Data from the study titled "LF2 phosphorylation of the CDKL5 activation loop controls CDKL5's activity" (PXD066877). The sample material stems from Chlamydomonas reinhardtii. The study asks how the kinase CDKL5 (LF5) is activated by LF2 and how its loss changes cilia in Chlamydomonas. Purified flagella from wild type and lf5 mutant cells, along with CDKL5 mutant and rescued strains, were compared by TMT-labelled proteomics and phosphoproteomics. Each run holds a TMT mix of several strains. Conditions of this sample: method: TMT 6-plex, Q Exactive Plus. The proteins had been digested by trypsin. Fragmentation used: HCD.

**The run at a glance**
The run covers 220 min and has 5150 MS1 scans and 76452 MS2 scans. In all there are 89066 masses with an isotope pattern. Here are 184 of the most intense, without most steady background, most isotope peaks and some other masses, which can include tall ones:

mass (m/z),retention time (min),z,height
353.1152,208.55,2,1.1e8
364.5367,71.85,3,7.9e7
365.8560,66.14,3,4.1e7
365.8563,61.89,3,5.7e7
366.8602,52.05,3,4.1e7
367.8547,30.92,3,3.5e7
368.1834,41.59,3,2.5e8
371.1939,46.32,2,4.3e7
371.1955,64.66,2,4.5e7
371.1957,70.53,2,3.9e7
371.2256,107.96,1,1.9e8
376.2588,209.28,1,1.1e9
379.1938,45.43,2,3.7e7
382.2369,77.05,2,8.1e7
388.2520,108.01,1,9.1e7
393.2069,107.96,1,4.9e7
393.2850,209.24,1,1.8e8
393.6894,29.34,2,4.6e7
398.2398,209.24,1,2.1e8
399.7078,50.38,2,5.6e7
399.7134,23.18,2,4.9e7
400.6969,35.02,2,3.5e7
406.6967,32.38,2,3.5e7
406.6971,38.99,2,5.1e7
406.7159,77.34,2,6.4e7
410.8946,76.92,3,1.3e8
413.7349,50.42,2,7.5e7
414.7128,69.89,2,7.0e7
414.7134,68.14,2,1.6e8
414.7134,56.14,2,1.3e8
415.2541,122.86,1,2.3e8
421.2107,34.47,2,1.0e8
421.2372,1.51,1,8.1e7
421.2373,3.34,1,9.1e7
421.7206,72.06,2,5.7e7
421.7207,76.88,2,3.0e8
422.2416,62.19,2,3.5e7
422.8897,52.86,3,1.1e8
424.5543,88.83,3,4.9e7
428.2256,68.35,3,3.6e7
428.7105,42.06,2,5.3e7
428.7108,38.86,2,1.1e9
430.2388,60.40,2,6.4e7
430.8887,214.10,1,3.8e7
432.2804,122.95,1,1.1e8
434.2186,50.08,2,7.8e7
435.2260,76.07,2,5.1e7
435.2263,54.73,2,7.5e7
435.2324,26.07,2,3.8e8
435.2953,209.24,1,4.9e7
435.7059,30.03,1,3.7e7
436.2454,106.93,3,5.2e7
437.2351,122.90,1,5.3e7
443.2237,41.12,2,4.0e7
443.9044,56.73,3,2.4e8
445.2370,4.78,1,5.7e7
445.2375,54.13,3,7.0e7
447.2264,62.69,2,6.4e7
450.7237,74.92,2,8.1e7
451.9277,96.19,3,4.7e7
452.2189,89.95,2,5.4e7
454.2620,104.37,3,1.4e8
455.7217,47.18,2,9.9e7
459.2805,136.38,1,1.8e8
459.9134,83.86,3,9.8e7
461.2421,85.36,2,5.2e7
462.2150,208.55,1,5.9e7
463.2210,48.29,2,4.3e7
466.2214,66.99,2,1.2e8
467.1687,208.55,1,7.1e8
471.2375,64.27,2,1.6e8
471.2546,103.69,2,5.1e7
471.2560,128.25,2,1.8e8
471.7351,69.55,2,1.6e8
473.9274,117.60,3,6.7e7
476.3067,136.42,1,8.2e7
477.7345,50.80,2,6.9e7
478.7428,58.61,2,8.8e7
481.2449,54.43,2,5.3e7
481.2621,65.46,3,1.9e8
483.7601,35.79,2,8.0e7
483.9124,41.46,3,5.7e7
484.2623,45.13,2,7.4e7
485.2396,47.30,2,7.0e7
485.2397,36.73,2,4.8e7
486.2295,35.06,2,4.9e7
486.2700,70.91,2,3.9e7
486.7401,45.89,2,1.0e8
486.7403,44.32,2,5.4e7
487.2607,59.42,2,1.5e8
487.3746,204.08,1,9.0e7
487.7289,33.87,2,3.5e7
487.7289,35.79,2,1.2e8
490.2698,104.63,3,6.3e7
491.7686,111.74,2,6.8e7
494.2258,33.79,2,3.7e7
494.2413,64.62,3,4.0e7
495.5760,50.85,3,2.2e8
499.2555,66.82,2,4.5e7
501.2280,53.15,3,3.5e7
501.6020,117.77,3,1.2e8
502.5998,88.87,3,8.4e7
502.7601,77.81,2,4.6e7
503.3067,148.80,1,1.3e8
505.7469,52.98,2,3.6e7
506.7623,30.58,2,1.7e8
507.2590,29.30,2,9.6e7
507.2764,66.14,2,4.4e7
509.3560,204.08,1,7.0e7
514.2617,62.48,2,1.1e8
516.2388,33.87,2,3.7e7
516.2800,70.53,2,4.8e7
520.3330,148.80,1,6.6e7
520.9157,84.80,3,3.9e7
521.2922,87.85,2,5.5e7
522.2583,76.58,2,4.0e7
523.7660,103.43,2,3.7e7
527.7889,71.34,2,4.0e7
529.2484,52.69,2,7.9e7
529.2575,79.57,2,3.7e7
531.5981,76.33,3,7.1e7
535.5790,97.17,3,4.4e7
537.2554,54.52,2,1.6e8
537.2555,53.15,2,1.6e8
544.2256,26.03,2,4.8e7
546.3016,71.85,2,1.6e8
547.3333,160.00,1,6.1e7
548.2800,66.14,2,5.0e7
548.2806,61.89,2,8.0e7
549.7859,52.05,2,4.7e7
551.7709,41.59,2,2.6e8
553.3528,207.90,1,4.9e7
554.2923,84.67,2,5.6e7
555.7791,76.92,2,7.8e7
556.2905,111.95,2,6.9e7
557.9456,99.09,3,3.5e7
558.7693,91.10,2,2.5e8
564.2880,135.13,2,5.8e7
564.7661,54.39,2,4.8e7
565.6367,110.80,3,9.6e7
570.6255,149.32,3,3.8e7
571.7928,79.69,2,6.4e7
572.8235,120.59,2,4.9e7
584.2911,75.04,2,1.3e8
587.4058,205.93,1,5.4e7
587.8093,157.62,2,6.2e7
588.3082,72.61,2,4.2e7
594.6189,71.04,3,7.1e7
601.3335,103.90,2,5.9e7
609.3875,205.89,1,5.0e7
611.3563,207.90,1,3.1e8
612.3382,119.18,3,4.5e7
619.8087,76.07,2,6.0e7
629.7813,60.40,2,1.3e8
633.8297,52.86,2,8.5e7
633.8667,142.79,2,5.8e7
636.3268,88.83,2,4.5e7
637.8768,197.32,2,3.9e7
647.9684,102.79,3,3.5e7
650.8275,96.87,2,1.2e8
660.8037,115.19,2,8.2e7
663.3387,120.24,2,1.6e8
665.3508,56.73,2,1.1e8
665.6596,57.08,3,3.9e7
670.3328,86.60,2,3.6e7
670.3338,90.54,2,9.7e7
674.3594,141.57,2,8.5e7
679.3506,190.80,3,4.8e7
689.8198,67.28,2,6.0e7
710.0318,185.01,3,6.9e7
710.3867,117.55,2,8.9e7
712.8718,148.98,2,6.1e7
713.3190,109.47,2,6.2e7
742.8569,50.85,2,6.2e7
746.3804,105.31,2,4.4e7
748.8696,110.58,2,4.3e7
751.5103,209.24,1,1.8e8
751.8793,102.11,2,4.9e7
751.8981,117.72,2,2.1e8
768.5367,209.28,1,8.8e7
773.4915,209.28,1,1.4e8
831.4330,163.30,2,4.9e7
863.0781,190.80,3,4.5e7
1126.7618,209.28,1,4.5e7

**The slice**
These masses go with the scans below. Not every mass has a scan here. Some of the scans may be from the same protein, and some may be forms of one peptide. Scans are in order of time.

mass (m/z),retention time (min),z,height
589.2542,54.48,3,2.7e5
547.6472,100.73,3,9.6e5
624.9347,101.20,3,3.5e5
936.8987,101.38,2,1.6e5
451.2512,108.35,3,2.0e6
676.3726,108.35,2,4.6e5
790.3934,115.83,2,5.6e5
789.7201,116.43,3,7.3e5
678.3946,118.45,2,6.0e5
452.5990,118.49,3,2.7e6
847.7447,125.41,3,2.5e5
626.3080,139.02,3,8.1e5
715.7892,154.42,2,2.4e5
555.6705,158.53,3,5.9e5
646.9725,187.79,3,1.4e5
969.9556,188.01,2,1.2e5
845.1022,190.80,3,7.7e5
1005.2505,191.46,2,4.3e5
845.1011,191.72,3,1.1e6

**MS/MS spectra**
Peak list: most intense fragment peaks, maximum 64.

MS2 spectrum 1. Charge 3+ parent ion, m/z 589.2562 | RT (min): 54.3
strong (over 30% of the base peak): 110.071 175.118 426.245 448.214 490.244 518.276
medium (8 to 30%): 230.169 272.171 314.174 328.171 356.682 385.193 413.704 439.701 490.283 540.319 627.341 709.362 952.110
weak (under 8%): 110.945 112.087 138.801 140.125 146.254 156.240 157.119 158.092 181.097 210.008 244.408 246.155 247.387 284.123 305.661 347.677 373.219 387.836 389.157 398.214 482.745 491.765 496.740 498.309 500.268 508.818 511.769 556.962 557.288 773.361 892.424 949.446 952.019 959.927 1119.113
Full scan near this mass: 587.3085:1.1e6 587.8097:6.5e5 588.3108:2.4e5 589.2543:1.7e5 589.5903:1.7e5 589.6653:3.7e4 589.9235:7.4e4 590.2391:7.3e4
Candidates, best first:
1. (+229.16)-SSNHGGGS(+79.97)PADPM(+15.99)AR	99%
Protein: MIR domain-containing protein (CHLRE_16g665450v5, A0A2K3CTW4)
Fragment ions: 110.071 (imm H); 112.087 (imm R-NH3); 158.092 (y1-NH3+); 175.118 (y1+); 230.169 (intact tag); 246.155 (y2+); 284.123 (int(PAD)); 328.171 (b4++); 347.677 (b5-H2O++); 356.682 (b5++); 385.193 (b6++); 413.704 (b7++); 426.245 (y4-CH4SO+); 448.214 (b8-H3PO4++); 490.244 (y4+); 490.283 (a3+); 496.740 (b9-H3PO4++); 500.268 (b3-H2O+); 518.276 (b3+); 709.362 (y7-CH4SO+); 773.361 (y7+)

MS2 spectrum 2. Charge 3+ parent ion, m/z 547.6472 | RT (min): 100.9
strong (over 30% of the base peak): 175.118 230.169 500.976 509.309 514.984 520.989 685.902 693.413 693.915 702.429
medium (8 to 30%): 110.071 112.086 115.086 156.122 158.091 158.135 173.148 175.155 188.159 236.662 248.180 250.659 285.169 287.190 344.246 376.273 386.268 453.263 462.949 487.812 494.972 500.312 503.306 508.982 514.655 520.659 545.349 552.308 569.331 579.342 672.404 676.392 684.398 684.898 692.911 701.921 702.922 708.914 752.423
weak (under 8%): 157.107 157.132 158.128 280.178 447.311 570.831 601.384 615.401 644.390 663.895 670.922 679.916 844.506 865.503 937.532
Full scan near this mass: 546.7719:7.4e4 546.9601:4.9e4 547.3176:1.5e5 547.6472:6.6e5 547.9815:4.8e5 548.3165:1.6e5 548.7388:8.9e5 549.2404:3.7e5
Candidates, best first:
1. (+229.16)-RNS(+79.97)LSIK(+229.16)ER	98%
Protein: MIR domain-containing protein (CHLRE_16g665450v5, A0A2K3CTW4)
Fragment ions: 112.086 (imm R-NH3); 157.107 (y1-H2O+); 158.091 (y1-NH3+); 175.118 (y1+); 230.169 (intact tag); 250.659 (b2++); 285.169 (b3-H3PO4++); 386.268 (b1+); 487.812 (y6++); 500.312 (b2+); 514.984 (precursor-H3PO4+++); 569.331 (b3-H3PO4+); 579.342 (y8-H3PO4++); 644.390 (y3-NH3+); 844.506 (y5-NH3+)

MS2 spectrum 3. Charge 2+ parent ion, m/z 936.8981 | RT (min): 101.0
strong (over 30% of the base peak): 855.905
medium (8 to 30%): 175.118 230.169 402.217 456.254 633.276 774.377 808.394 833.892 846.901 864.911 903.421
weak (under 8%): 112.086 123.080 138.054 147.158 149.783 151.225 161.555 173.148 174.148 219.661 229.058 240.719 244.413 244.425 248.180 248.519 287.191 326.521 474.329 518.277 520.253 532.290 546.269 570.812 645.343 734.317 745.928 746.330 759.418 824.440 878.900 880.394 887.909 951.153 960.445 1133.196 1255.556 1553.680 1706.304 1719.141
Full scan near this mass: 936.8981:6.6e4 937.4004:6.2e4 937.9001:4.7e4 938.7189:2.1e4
Candidates, best first:
1. (+229.16)-GDGSVEEGPES(+79.97)PTM(+15.99)R	99%
Protein: Uncharacterized protein (CHLRE_10g439750v5, A0A2K3DAE9)
Fragment ions: 112.086 (imm R-NH3); 175.118 (y1+); 230.169 (intact tag); 287.191 (b1+); 402.217 (b2+); 456.254 (y4-CH4SO+); 518.277 (a4+); 520.253 (y4+); 546.269 (b4+); 645.343 (b5+); 774.377 (b6+); 887.909 (precursor-H3PO4++); 903.421 (b7+); 960.445 (b8+); 1255.556 (b11-H3PO4+)

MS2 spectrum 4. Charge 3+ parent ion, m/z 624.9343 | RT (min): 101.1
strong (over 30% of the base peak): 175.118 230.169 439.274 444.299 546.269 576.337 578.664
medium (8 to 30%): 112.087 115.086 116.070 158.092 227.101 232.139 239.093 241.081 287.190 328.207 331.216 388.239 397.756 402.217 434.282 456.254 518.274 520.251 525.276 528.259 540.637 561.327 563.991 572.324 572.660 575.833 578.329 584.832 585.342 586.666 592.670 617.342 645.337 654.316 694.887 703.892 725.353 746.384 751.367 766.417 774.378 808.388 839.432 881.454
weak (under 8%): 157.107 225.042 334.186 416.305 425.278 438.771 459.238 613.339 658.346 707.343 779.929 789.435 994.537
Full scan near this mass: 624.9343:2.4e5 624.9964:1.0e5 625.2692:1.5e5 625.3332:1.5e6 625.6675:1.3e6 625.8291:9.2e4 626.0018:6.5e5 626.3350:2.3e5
The same neutral mass as scan 3, in a different charge state and at about the same time. The peaks in common include scan 3's b1+, b2+, b4+, b5+, b6+, y1+ and y4+.
Candidates, best first:
1. (+229.16)-GDGSVEEGPES(+79.97)PTM(+15.99)R	98%
Protein: Uncharacterized protein (CHLRE_10g439750v5, A0A2K3DAE9)
Fragment ions: 112.087 (imm R-NH3); 157.107 (y1-H2O+); 158.092 (y1-NH3+); 175.118 (y1+); 230.169 (intact tag); 287.190 (b1+); 402.217 (b2+); 456.254 (y4-CH4SO+); 459.238 (b3+); 518.274 (a4+); 520.251 (y4+); 528.259 (b4-H2O+); 546.269 (b4+); 617.342 (a5+); 645.337 (b5+); 746.384 (a6+); 774.378 (b6+)

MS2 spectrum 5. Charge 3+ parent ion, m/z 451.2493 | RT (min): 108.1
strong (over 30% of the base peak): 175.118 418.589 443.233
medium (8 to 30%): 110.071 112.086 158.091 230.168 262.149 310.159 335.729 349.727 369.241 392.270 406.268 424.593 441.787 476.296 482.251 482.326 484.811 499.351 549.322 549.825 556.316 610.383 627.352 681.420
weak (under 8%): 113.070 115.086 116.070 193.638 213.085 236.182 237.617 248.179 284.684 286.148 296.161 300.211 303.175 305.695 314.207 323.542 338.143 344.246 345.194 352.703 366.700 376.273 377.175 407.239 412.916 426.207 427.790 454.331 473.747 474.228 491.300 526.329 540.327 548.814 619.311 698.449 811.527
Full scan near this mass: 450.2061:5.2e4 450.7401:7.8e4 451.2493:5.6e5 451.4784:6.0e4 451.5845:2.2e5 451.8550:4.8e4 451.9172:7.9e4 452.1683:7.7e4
Candidates, best first:
1. (+229.16)-RLQALAS(+79.97)QR	90%
Protein: Uncharacterized protein (CHLRE_10g439750v5, A0A2K3DAE9)
Fragment ions: 112.086 (imm R-NH3); 158.091 (y1-NH3+); 175.118 (y1+); 193.638 (b1++); 230.168 (intact tag); 286.148 (y2-NH3+); 303.175 (y2+); 305.695 (b3-NH3++); 314.207 (b3++); 349.727 (b4++); 406.268 (b5++); 418.589 (precursor-H3PO4+++); 441.787 (b6++); 443.233 (y4-H3PO4+); 476.296 (b7-H3PO4++); 482.326 (b2-NH3+); 499.351 (b2+); 540.327 (b8-H3PO4++); 556.316 (y5-H3PO4+); 610.383 (b3-NH3+); 627.352 (y6-H3PO4+); 681.420 (b4-NH3+); 698.449 (b4+); 811.527 (b5+)

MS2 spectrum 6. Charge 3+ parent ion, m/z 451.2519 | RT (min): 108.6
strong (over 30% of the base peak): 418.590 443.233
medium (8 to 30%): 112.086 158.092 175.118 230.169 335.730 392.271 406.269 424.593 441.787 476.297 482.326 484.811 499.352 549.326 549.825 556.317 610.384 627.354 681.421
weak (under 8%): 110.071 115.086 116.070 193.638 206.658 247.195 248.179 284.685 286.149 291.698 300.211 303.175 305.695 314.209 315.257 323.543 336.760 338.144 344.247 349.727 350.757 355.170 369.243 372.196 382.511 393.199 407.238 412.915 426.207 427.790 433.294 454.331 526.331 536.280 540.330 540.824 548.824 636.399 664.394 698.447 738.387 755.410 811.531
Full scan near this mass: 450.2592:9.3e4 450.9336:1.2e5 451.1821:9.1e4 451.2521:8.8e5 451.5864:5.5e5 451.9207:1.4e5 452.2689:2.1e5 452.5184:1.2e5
The same precursor as scan 5. Shared peaks include scan 5's b3++, b4+, b4++, b5+, b5++, b6++, y1+ and y2+.
Candidates, best first:
1. (+229.16)-RLQALAS(+79.97)QR	99%
Protein: Uncharacterized protein (CHLRE_10g439750v5, A0A2K3DAE9)
Fragment ions: 112.086 (imm R-NH3); 158.092 (y1-NH3+); 175.118 (y1+); 193.638 (b1++); 230.169 (intact tag); 286.149 (y2-NH3+); 303.175 (y2+); 305.695 (b3-NH3++); 314.209 (b3++); 349.727 (b4++); 372.196 (y3-H3PO4+); 406.269 (b5++); 418.590 (precursor-H3PO4+++); 441.787 (b6++); 443.233 (y4-H3PO4+); 476.297 (b7-H3PO4++); 482.326 (b2-NH3+); 499.352 (b2+); 540.330 (b8-H3PO4++); 556.317 (y5-H3PO4+); 610.384 (b3-NH3+); 627.354 (y6-H3PO4+); 681.421 (b4-NH3+); 698.447 (b4+); 755.410 (y7-H3PO4+); 811.531 (b5+)

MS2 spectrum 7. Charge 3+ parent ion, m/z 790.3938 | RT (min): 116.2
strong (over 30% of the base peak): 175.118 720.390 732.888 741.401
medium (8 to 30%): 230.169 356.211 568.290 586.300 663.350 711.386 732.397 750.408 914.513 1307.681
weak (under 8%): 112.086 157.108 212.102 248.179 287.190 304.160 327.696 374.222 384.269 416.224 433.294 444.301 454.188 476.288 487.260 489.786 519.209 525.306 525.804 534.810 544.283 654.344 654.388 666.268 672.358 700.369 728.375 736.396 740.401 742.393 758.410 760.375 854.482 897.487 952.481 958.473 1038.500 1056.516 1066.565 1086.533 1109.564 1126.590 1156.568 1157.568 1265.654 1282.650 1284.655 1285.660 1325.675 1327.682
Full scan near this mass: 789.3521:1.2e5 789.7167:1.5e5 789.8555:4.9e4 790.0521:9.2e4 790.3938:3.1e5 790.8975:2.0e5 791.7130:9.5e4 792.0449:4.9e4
Candidates, best first:
1. (+229.16)-RAQS(+79.97)PNLAAGASSM(+15.99)GVGAPSGR with an M+2 precursor	90%
Protein: Uncharacterized protein (CHLRE_10g439750v5, A0A2K3DAE9)
Fragment ions: 112.086 (imm R-NH3); 157.108 (y1-H2O+); 175.118 (y1+); 230.169 (intact tag); 327.696 (b4-H3PO4++); 416.224 (y4+); 487.260 (y5+); 489.786 (b7-H3PO4++); 525.306 (b8-H3PO4++); 525.804 (b8-H3PO4++ M+1); 544.283 (y6+); 654.388 (b4-H3PO4+); 700.369 (y8+); 1156.568 (y14-CH4SO+); 1157.568 (y14-CH4SO+ M+1)

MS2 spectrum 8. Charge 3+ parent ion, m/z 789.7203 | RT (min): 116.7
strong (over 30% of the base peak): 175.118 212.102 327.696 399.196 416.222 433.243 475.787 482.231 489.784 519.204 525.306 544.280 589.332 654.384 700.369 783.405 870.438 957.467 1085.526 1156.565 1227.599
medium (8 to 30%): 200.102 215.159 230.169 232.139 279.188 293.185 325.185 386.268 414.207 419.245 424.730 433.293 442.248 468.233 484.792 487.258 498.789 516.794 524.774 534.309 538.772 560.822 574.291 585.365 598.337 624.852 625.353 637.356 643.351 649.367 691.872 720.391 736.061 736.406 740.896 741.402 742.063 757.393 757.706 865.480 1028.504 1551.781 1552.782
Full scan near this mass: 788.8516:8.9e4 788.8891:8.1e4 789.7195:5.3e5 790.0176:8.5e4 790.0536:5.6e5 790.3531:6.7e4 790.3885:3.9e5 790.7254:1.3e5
Candidates, best first:
1. (+229.16)-RAQS(+79.97)PNLAAGASSM(+15.99)GVGAPSGR	99%
Protein: Uncharacterized protein (CHLRE_10g439750v5, A0A2K3DAE9)
Fragment ions: 175.118 (y1+); 200.102 (y4-NH3++); 212.102 (int(PN)); 230.169 (intact tag); 232.139 (y2+); 293.185 (b3++); 325.185 (int(PNL)); 327.696 (b4-H3PO4++); 386.268 (b1+); 399.196 (y4-NH3+); 416.222 (y4+); 433.243 (b6-H3PO4++); 482.231 (b6++); 487.258 (y5+); 489.784 (b7-H3PO4++); 525.306 (b8-H3PO4++); 538.772 (b7++); 544.280 (y6+); 560.822 (b9-H3PO4++); 574.291 (b8++); 585.365 (b3+); 589.332 (b10-H3PO4++); 624.852 (b11-H3PO4++); 625.353 (b11-H3PO4++ M+1); 643.351 (y7+); 654.384 (b4-H3PO4+); 700.369 (y8+); 783.405 (y9-CH4SO+); 865.480 (b6-H3PO4+); 870.438 (y10-CH4SO+); 957.467 (y11-CH4SO+); 1028.504 (y12-CH4SO+); 1085.526 (y13-CH4SO+); 1156.565 (y14-CH4SO+); 1227.599 (y15-CH4SO+); 1551.781 (y18-CH4SO+); 1552.782 (y18-CH4SO+ M+1)

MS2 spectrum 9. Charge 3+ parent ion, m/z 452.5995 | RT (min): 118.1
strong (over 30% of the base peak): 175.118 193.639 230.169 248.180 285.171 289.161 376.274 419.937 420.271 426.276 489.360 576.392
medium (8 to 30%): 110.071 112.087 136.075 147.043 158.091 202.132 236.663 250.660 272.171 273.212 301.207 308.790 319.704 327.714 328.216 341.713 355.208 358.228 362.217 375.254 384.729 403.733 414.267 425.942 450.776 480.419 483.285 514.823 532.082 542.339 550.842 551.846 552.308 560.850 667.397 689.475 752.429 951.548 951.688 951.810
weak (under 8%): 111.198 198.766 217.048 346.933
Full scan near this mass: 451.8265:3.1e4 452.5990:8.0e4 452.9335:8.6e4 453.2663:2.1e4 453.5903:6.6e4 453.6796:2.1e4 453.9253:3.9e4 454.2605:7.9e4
Candidates, best first:
1. (+229.16)-RNS(+79.97)LSIK(+229.16)	99%
Protein: MIR domain-containing protein (CHLRE_16g665450v5, A0A2K3CTW4)
Fragment ions: 112.087 (imm R-NH3); 193.639 (b1++); 230.169 (intact tag); 250.660 (b2++); 285.171 (b3-H3PO4++); 341.713 (b4-H3PO4++); 376.274 (y1+); 419.937 (precursor-H3PO4+++); 483.285 (b2-NH3+); 489.360 (y2+); 576.392 (y3+); 689.475 (y4+)

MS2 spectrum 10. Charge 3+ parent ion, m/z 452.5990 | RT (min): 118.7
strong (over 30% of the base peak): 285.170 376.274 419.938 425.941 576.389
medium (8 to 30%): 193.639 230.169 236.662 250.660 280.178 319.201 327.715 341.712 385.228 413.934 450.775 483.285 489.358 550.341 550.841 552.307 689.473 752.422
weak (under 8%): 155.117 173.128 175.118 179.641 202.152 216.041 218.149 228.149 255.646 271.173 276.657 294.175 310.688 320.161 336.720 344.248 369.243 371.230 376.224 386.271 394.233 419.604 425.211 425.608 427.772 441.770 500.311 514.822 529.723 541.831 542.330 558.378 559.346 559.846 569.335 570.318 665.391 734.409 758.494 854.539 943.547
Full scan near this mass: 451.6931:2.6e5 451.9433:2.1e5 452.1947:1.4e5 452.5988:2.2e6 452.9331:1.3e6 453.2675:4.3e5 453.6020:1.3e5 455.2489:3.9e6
Same precursor as scan 9. The peaks in common include scan 9's b1++, b2++, y1+, y2+, y3+ and y4+.
Candidates, best first:
1. (+229.16)-RNS(+79.97)LSIK(+229.16)	99%
Protein: MIR domain-containing protein (CHLRE_16g665450v5, A0A2K3CTW4)
Fragment ions: 193.639 (b1++); 230.169 (intact tag); 250.660 (b2++); 285.170 (b3-H3PO4++); 341.712 (b4-H3PO4++); 376.274 (y1+); 385.228 (b5-H3PO4++); 386.271 (b1+); 419.938 (precursor-H3PO4+++); 425.211 (b5-H2O++); 441.770 (b6-H3PO4++); 483.285 (b2-NH3+); 489.358 (y2+); 500.311 (b2+); 558.378 (y3-H2O+); 569.335 (b3-H3PO4+); 576.389 (y3+); 689.473 (y4+); 758.494 (y5-H3PO4+)

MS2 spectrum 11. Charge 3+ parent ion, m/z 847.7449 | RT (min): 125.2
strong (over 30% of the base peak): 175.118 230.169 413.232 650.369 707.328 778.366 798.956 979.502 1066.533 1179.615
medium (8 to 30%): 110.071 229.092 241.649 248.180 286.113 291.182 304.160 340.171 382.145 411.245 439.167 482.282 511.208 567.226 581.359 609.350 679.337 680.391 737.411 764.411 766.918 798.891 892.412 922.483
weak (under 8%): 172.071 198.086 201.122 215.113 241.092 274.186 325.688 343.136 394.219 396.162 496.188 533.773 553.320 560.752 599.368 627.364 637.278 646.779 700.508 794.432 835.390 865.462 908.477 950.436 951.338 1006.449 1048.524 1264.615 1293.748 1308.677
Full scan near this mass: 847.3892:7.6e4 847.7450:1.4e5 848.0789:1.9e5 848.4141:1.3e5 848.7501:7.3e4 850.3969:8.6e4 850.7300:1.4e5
Candidates, best first:
1. (+229.16)-GGS(+79.97)PVAGGGGGGGGGALSGGTNPAAHVR	99%
Protein: Uncharacterized protein (CHLRE_10g439750v5, A0A2K3DAE9)
Fragment ions: 110.071 (imm H); 172.071 (int(GGG)); 175.118 (y1+); 201.122 (int(LS)); 229.092 (int(GGGG)); 230.169 (intact tag); 274.186 (y2+); 325.688 (y6++); 394.219 (y3-NH3+); 411.245 (y3+); 413.232 (b3-H3PO4+); 482.282 (y4+); 511.208 (b3+); 533.773 (y11++); 553.320 (y5+); 609.350 (b5-H3PO4+); 650.369 (y6+); 679.337 (a5+); 680.391 (b6-H3PO4+); 707.328 (b5+); 737.411 (b7-H3PO4+); 764.411 (y7+); 778.366 (b6+); 794.432 (b8-H3PO4+); 835.390 (b7+); 865.462 (y8+); 892.412 (b8+); 908.477 (b10-H3PO4+); 922.483 (y9+); 979.502 (y10+); 1006.449 (b10+); 1048.524 (y11-H2O+); 1066.533 (y11+); 1179.615 (y12+); 1264.615 (b16-H3PO4+)

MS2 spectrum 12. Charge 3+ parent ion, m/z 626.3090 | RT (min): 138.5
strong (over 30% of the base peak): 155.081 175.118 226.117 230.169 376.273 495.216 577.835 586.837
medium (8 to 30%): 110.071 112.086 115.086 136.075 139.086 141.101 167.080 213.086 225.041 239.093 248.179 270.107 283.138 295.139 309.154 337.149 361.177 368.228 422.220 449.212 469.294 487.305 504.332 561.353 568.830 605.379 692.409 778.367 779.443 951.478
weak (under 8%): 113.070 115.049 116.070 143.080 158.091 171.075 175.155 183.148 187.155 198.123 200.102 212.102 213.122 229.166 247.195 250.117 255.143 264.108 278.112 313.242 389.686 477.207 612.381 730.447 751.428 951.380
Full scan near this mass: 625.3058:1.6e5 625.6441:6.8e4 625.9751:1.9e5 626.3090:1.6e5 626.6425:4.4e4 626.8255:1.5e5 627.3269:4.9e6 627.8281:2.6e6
Candidates, best first: no confident match

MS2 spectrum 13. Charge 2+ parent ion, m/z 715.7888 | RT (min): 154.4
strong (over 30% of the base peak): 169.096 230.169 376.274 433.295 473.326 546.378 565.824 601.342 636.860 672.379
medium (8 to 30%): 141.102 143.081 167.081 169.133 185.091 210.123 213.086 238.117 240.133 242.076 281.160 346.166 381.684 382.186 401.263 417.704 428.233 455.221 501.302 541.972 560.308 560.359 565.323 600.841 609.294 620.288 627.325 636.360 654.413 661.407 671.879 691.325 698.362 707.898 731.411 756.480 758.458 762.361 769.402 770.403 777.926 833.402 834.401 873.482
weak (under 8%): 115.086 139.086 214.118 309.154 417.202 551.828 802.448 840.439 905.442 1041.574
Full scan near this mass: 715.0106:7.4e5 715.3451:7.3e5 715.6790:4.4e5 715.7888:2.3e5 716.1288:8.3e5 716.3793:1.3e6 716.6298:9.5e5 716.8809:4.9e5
Candidates, best first: unidentified

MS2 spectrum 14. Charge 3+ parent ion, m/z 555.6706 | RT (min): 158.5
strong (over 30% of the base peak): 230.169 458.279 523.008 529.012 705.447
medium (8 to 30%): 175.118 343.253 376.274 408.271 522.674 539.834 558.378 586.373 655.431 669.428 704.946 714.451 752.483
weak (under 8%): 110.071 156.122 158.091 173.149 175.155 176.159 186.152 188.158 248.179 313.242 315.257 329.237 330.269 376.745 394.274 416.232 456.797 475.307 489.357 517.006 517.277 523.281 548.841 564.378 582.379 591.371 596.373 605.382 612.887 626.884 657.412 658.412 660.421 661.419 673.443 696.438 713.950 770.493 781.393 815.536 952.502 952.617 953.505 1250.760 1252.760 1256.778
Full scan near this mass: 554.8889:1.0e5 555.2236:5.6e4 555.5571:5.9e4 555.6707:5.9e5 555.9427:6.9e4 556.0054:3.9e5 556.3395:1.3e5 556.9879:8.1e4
Candidates, best first:
1. (+229.16)-LDK(+229.16)PPS(+79.97)IK(+229.16)	99%
Protein: MIR domain-containing protein (CHLRE_16g665450v5, A0A2K3CTW4)
Fragment ions: 230.169 (intact tag); 315.257 (a1+); 343.253 (b1+); 376.274 (y1+); 376.745 (y5-H3PO4++); 408.271 (b3++); 456.797 (b4++); 458.279 (b2+); 489.357 (y2+); 523.008 (precursor-H3PO4+++); 539.834 (b6-H3PO4++); 558.378 (y3-H3PO4+); 596.373 (b7-H3PO4++); 612.887 (y7-H3PO4++); 655.431 (y4-H3PO4+); 752.483 (y5-H3PO4+); 815.536 (b3+)

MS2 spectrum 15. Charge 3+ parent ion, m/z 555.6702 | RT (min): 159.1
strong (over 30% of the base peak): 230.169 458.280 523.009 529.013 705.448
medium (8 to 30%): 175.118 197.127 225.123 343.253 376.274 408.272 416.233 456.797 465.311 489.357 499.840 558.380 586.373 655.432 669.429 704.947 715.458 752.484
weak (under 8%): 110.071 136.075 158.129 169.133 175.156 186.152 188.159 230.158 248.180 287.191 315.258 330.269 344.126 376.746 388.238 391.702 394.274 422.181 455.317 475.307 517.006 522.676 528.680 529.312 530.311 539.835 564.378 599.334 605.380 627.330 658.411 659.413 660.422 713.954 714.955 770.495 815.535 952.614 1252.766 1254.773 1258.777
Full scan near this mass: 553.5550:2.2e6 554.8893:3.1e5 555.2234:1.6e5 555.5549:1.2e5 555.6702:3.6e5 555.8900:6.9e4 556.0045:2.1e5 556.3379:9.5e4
The same precursor as scan 14. Shared peaks include that scan's b1+, b2+, b3+, b3++, b4++, y1+ and y2+.
Candidates, best first:
1. (+229.16)-LDK(+229.16)PPS(+79.97)IK(+229.16)	99%
Protein: MIR domain-containing protein (CHLRE_16g665450v5, A0A2K3CTW4)
Fragment ions: 230.169 (intact tag); 315.258 (a1+); 343.253 (b1+); 376.274 (y1+); 376.746 (y5-H3PO4++); 408.272 (b3++); 456.797 (b4++); 458.280 (b2+); 489.357 (y2+); 523.009 (precursor-H3PO4+++); 539.835 (b6-H3PO4++); 558.380 (y3-H3PO4+); 655.432 (y4-H3PO4+); 752.484 (y5-H3PO4+); 815.535 (b3+)

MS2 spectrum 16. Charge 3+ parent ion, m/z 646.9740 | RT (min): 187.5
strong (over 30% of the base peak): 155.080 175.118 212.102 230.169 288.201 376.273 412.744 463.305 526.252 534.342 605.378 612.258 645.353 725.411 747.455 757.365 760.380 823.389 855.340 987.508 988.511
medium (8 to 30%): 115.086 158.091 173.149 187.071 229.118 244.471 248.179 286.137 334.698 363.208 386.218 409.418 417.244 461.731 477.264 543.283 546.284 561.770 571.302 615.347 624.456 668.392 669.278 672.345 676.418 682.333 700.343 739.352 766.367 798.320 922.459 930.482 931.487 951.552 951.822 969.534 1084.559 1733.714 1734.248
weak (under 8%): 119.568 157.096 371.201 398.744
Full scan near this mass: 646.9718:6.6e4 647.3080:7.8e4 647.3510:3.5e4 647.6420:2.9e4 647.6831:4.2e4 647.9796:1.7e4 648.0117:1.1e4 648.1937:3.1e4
Candidates, best first:
1. (+229.16)-SS(+79.97)GAGEGPGGLDVEELR	75%
2. (+229.16)-S(+79.97)SGAGEGPGGLDVEELR	25%
The peaks do not settle the modification site.
Protein: Uncharacterized protein (CHLRE_10g439750v5, A0A2K3DAE9)
Fragment ions for the first candidate: 158.091 (y1-NH3+); 175.118 (y1+); 212.102 (int(GPG)); 230.169 (intact tag); 286.137 (int(GLD)); 288.201 (y2+); 386.218 (b2-H3PO4+); 417.244 (y3+); 546.284 (y4+); 612.258 (b4+); 645.353 (y5+); 669.278 (b5+); 700.343 (b6-H3PO4+); 757.365 (b7-H3PO4+); 760.380 (y6+); 798.320 (b6+); 855.340 (b7+); 930.482 (y8+); 931.487 (y8+ M+1); 987.508 (y9+); 988.511 (y9+ M+1); 1084.559 (y10+)

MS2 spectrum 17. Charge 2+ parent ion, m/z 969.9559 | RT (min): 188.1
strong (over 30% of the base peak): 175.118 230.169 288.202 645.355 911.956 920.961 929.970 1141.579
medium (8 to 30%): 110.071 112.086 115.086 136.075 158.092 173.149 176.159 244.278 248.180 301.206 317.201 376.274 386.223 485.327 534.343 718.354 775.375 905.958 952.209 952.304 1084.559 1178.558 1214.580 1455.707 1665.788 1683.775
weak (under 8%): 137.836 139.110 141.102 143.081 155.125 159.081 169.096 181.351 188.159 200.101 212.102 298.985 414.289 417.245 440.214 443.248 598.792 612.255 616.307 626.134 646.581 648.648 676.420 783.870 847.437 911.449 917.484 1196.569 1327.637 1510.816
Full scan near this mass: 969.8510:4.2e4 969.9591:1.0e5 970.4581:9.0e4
Candidates, best first:
1. (+229.16)-SS(+79.97)GAGEGPGGLDVEELR	95%
Protein: Uncharacterized protein (CHLRE_10g439750v5, A0A2K3DAE9)
Fragment ions: 112.086 (imm R-NH3); 158.092 (y1-NH3+); 175.118 (y1+); 212.102 (int(GPG)); 230.169 (intact tag); 288.202 (y2+); 317.201 (b1+); 386.223 (b2-H3PO4+); 417.245 (y3+); 440.214 (int(PGGLD)); 443.248 (b3-H3PO4+); 612.255 (b4+); 645.355 (y5+); 920.961 (precursor-H3PO4++); 1084.559 (y10+); 1141.579 (y11+); 1196.569 (b12-H3PO4+); 1327.637 (y13+); 1455.707 (y15+)

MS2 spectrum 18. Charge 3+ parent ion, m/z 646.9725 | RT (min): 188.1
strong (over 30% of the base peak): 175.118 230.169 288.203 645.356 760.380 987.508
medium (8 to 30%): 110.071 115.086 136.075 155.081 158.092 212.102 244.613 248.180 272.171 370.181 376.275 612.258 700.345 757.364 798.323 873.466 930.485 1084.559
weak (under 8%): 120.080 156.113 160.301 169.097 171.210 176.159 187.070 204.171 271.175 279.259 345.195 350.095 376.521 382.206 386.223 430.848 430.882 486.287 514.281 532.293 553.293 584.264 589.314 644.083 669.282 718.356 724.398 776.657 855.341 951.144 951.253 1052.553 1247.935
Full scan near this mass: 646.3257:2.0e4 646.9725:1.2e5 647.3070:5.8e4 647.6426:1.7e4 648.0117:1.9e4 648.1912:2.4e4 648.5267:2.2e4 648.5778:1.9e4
The same neutral mass as scan 17, in a different charge state and at about the same time. Shared peaks include scan 17's b4+, y1+, y2+, y5+ and y10+.
Candidates, best first:
1. (+229.16)-SS(+79.97)GAGEGPGGLDVEELR	65%
2. (+229.16)-S(+79.97)SGAGEGPGGLDVEELR	35%
The peaks do not settle the modification site.
Protein: Uncharacterized protein (CHLRE_10g439750v5, A0A2K3DAE9)
Fragment ions for the first candidate: 155.081 (int(GP)); 158.092 (y1-NH3+); 175.118 (y1+); 187.070 (int(GE)); 212.102 (int(GPG)); 230.169 (intact tag); 271.175 (y2-NH3+); 288.203 (y2+); 386.223 (b2-H3PO4+); 514.281 (b4-H3PO4+); 584.264 (a4+); 612.258 (b4+); 645.356 (y5+); 669.282 (b5+); 700.345 (b6-H3PO4+); 757.364 (b7-H3PO4+); 760.380 (y6+); 798.323 (b6+); 855.341 (b7+); 873.466 (y7+); 930.485 (y8+); 987.508 (y9+); 1084.559 (y10+)

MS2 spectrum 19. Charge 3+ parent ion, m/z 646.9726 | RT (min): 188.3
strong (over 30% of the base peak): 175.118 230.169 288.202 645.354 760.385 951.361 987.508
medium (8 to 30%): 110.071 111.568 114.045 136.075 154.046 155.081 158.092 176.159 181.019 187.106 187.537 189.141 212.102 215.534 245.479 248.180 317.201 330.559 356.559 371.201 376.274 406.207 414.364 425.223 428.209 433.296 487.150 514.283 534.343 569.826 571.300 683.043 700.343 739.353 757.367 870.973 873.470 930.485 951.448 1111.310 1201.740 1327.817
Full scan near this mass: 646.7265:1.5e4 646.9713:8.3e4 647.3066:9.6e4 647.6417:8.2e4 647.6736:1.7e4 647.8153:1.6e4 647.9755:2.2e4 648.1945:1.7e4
The same neutral mass as scan 17, in a different charge state and at about the same time. The peaks in common include that scan's b1+, y1+, y2+ and y5+.
Candidates, best first:
1. (+229.16)-SS(+79.97)GAGEGPGGLDVEELR	95%
Protein: Uncharacterized protein (CHLRE_10g439750v5, A0A2K3DAE9)
Fragment ions: 155.081 (int(GP)); 158.092 (y1-NH3+); 175.118 (y1+); 212.102 (int(GPG)); 230.169 (intact tag); 288.202 (y2+); 317.201 (b1+); 514.283 (b4-H3PO4+); 645.354 (y5+); 700.343 (b6-H3PO4+); 757.367 (b7-H3PO4+); 760.385 (y6+); 873.470 (y7+); 930.485 (y8+); 987.508 (y9+)

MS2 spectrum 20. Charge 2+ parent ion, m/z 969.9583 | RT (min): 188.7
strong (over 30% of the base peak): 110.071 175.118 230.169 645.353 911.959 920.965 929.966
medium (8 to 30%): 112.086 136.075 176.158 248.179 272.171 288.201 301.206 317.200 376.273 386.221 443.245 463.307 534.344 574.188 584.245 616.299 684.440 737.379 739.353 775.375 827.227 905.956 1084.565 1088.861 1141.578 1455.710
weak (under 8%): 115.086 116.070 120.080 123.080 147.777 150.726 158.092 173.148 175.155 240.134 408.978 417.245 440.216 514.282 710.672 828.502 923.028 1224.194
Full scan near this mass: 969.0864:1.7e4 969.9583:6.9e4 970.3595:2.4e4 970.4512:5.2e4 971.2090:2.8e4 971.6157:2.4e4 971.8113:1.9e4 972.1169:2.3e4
Same precursor as scan 17. Recurring here: that scan's b1+, y1+, y2+, y3+, y5+, y10+, y11+ and y15+.
Candidates, best first:
1. (+229.16)-SS(+79.97)GAGEGPGGLDVEELR	98%
Protein: Uncharacterized protein (CHLRE_10g439750v5, A0A2K3DAE9)
Fragment ions: 112.086 (imm R-NH3); 158.092 (y1-NH3+); 175.118 (y1+); 230.169 (intact tag); 288.201 (y2+); 317.200 (b1+); 386.221 (b2-H3PO4+); 417.245 (y3+); 443.245 (b3-H3PO4+); 514.282 (b4-H3PO4+); 645.353 (y5+); 920.965 (precursor-H3PO4++); 1084.565 (y10+); 1141.578 (y11+); 1455.710 (y15+)

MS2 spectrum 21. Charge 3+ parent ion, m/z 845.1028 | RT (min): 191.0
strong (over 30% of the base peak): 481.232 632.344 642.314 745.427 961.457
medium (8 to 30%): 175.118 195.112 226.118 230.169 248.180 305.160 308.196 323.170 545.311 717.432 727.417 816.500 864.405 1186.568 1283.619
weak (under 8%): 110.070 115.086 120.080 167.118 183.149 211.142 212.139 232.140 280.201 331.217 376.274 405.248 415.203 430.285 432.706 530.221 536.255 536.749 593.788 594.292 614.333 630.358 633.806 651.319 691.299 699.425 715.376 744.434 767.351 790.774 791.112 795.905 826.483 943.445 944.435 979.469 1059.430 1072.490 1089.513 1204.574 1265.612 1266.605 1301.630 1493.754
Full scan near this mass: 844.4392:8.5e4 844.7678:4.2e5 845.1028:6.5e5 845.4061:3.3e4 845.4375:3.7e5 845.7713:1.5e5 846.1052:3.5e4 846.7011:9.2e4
Candidates, best first:
1. (+229.16)-TVDSLVPPLPPQPPSHQNS(+79.97)GR with an M+1 precursor	80%
2. (+229.16)-TVDSLVPPLPPQPPS(+79.97)HQNSGR with an M+1 precursor	20%
The peaks do not settle the modification site.
Protein: MIR domain-containing protein (CHLRE_16g665450v5, A0A2K3CTW4)
Fragment ions for the first candidate: 110.070 (imm H); 167.118 (int(PP-CO)); 175.118 (y1+); 183.149 (int(PL-CO)); 195.112 (int(PP)); 211.142 (int(PL)); 226.118 (int(PQ)); 230.169 (intact tag); 232.140 (y2+); 308.196 (int(PPL)); 323.170 (int(PPQ)); 331.217 (b1+); 405.248 (int(PPLP)); 415.203 (y4-H3PO4+); 430.285 (b2+); 432.706 (y8-H3PO4++); 481.232 (y9-H3PO4++); 530.221 (y9++); 545.311 (b3+); 593.788 (y11-H3PO4++); 594.292 (y11-H3PO4++ M+1); 614.333 (b4-H2O+); 630.358 (int(PPLPPQ)); 632.344 (b4+); 642.314 (y12-H3PO4++); 691.299 (y12++); 717.432 (a5+); 727.417 (b5-H2O+); 745.427 (b5+); 767.351 (y7-H3PO4+); 795.905 (y15-H3PO4++); 826.483 (b6-H2O+); 864.405 (y8-H3PO4+); 961.457 (y9-H3PO4+); 1059.430 (y9+); 1089.513 (y10-H3PO4+); 1186.568 (y11-H3PO4+); 1283.619 (y12-H3PO4+); 1493.754 (y14-H3PO4+)

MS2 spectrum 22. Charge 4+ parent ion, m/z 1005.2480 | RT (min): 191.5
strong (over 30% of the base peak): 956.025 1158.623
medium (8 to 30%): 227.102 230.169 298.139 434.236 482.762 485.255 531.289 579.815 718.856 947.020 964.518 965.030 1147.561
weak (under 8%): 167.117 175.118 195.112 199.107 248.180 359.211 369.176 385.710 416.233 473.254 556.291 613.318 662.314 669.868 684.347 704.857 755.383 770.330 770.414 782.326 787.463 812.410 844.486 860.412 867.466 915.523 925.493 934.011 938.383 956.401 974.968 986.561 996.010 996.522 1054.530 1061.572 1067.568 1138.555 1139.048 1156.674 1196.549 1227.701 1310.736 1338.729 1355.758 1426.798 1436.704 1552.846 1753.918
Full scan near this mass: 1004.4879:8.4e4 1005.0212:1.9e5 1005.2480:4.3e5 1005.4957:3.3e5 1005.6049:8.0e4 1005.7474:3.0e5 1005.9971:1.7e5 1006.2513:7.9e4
Candidates, best first:
1. (+229.16)-QDSVRS(+79.97)NVQLPGETGAGAEADPEAAVPPPPPLQQER with an M+1 precursor	55%
2. (+229.16)-QDS(+79.97)VRSNVQLPGETGAGAEADPEAAVPPPPPLQQER with an M+1 precursor	35%
The peaks do not settle the modification site.
Protein: MIR domain-containing protein (CHLRE_16g665450v5, A0A2K3CTW4)
Fragment ions for the first candidate: 167.117 (int(PP-CO)); 175.118 (y1+); 195.112 (int(PP)); 199.107 (int(PE-CO)); 227.102 (int(PE)); 230.169 (intact tag); 298.139 (int(PEA)); 369.176 (int(PEAA)); 385.710 (y6++); 434.236 (y7++); 473.254 (b2+); 482.762 (y8++); 531.289 (y9++); 579.815 (y10++); 662.314 (b9++); 669.868 (b10-H3PO4++); 718.856 (b10++); 770.414 (y6+); 860.412 (b13++); 867.466 (y7+); 964.518 (y8+); 974.968 (b16++); 1054.530 (b19-H3PO4++); 1061.572 (y9+); 1147.561 (b21-H3PO4++); 1158.623 (y10+); 1196.549 (b21++); 1338.729 (b10-H3PO4+); 1436.704 (b10+)

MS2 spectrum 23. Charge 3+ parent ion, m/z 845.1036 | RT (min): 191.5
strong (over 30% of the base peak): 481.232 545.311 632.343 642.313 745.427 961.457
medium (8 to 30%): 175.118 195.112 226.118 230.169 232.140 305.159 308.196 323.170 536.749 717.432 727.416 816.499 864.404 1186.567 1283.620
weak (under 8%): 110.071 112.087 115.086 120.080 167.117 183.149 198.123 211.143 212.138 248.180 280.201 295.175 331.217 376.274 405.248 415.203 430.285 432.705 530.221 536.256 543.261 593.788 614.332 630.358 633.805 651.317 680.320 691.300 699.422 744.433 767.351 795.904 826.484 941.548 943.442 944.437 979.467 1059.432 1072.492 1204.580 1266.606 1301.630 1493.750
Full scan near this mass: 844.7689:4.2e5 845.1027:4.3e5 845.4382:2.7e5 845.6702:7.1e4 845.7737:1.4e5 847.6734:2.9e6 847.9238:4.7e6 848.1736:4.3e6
Candidates, best first:
1. (+229.16)-TVDSLVPPLPPQPPSHQNS(+79.97)GR with an M+1 precursor	98%
Protein: MIR domain-containing protein (CHLRE_16g665450v5, A0A2K3CTW4)
Fragment ions: 110.071 (imm H); 112.087 (imm R-NH3); 167.117 (int(PP-CO)); 175.118 (y1+); 183.149 (int(PL-CO)); 195.112 (int(PP)); 198.123 (int(PQ-CO)); 211.143 (int(PL)); 226.118 (int(PQ)); 230.169 (intact tag); 232.140 (y2+); 308.196 (int(PPL)); 323.170 (int(PPQ)); 331.217 (b1+); 405.248 (int(PPLP)); 415.203 (y4-H3PO4+); 430.285 (b2+); 432.705 (y8-H3PO4++); 481.232 (y9-H3PO4++); 530.221 (y9++); 543.261 (y5-H3PO4+); 545.311 (b3+); 593.788 (y11-H3PO4++); 614.332 (b4-H2O+); 630.358 (int(PPLPPQ)); 632.343 (b4+); 642.313 (y12-H3PO4++); 680.320 (y6-H3PO4+); 691.300 (y12++); 717.432 (a5+); 727.416 (b5-H2O+); 745.427 (b5+); 767.351 (y7-H3PO4+); 795.904 (y15-H3PO4++); 826.484 (b6-H2O+); 864.404 (y8-H3PO4+); 941.548 (b7+); 961.457 (y9-H3PO4+); 1059.432 (y9+); 1186.567 (y11-H3PO4+); 1283.620 (y12-H3PO4+); 1493.750 (y14-H3PO4+)

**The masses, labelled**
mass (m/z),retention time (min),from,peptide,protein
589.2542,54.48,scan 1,(+229.16)-SSNHGGGS(+79.97)PADPM(+15.99)AR,MIR domain-containing protein (A0A2K3CTW4)
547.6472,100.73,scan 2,(+229.16)-RNS(+79.97)LSIK(+229.16)ER,MIR domain-containing protein (A0A2K3CTW4)
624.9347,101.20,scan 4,(+229.16)-GDGSVEEGPES(+79.97)PTM(+15.99)R,Uncharacterized protein (A0A2K3DAE9)
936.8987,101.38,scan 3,(+229.16)-GDGSVEEGPES(+79.97)PTM(+15.99)R,Uncharacterized protein (A0A2K3DAE9)
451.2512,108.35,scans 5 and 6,(+229.16)-RLQALAS(+79.97)QR,Uncharacterized protein (A0A2K3DAE9)
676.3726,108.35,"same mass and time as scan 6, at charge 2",(+229.16)-RLQALAS(+79.97)QR,Uncharacterized protein (A0A2K3DAE9)
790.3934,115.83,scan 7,(+229.16)-RAQS(+79.97)PNLAAGASSM(+15.99)GVGAPSGR with an M+2 precursor,Uncharacterized protein (A0A2K3DAE9)
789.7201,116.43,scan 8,(+229.16)-RAQS(+79.97)PNLAAGASSM(+15.99)GVGAPSGR,Uncharacterized protein (A0A2K3DAE9)
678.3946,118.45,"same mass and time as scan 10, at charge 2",(+229.16)-RNS(+79.97)LSIK(+229.16),MIR domain-containing protein (A0A2K3CTW4)
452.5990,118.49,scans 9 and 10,(+229.16)-RNS(+79.97)LSIK(+229.16),MIR domain-containing protein (A0A2K3CTW4)
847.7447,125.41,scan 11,(+229.16)-GGS(+79.97)PVAGGGGGGGGGALSGGTNPAAHVR,Uncharacterized protein (A0A2K3DAE9)
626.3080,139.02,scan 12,unlabelled,-
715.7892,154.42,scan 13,unlabelled,-
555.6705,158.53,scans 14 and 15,(+229.16)-LDK(+229.16)PPS(+79.97)IK(+229.16),MIR domain-containing protein (A0A2K3CTW4)
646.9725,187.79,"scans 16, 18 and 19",(+229.16)-SS(+79.97)GAGEGPGGLDVEELR,Uncharacterized protein (A0A2K3DAE9)
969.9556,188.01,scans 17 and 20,(+229.16)-SS(+79.97)GAGEGPGGLDVEELR,Uncharacterized protein (A0A2K3DAE9)
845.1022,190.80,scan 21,(+229.16)-TVDSLVPPLPPQPPSHQNS(+79.97)GR with an M+1 precursor (site uncertain),MIR domain-containing protein (A0A2K3CTW4)
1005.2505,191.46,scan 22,(+229.16)-QDSVRS(+79.97)NVQLPGETGAGAEADPEAAVPPPPPLQQER with an M+1 precursor (site uncertain),MIR domain-containing protein (A0A2K3CTW4)
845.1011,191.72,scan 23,(+229.16)-TVDSLVPPLPPQPPSHQNS(+79.97)GR with an M+1 precursor,MIR domain-containing protein (A0A2K3CTW4)

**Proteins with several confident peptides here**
- Scans 1, 2, 9, 10, 14, 15, 21, 22 and 23: 6 peptides of MIR domain-containing protein (CHLRE_16g665450v5, A0A2K3CTW4). These scans cover residues 2205-2225, 2254-2304 and 2309-2325 of its 3210 residues.
- Scans 3, 4, 5, 6, 7, 8, 11, 16, 17, 18, 19 and 20: 5 peptides of Uncharacterized protein (CHLRE_10g439750v5, A0A2K3DAE9). These scans cover residues 189-238, 549-563, 681-697 and 1066-1074 of its 2118 residues.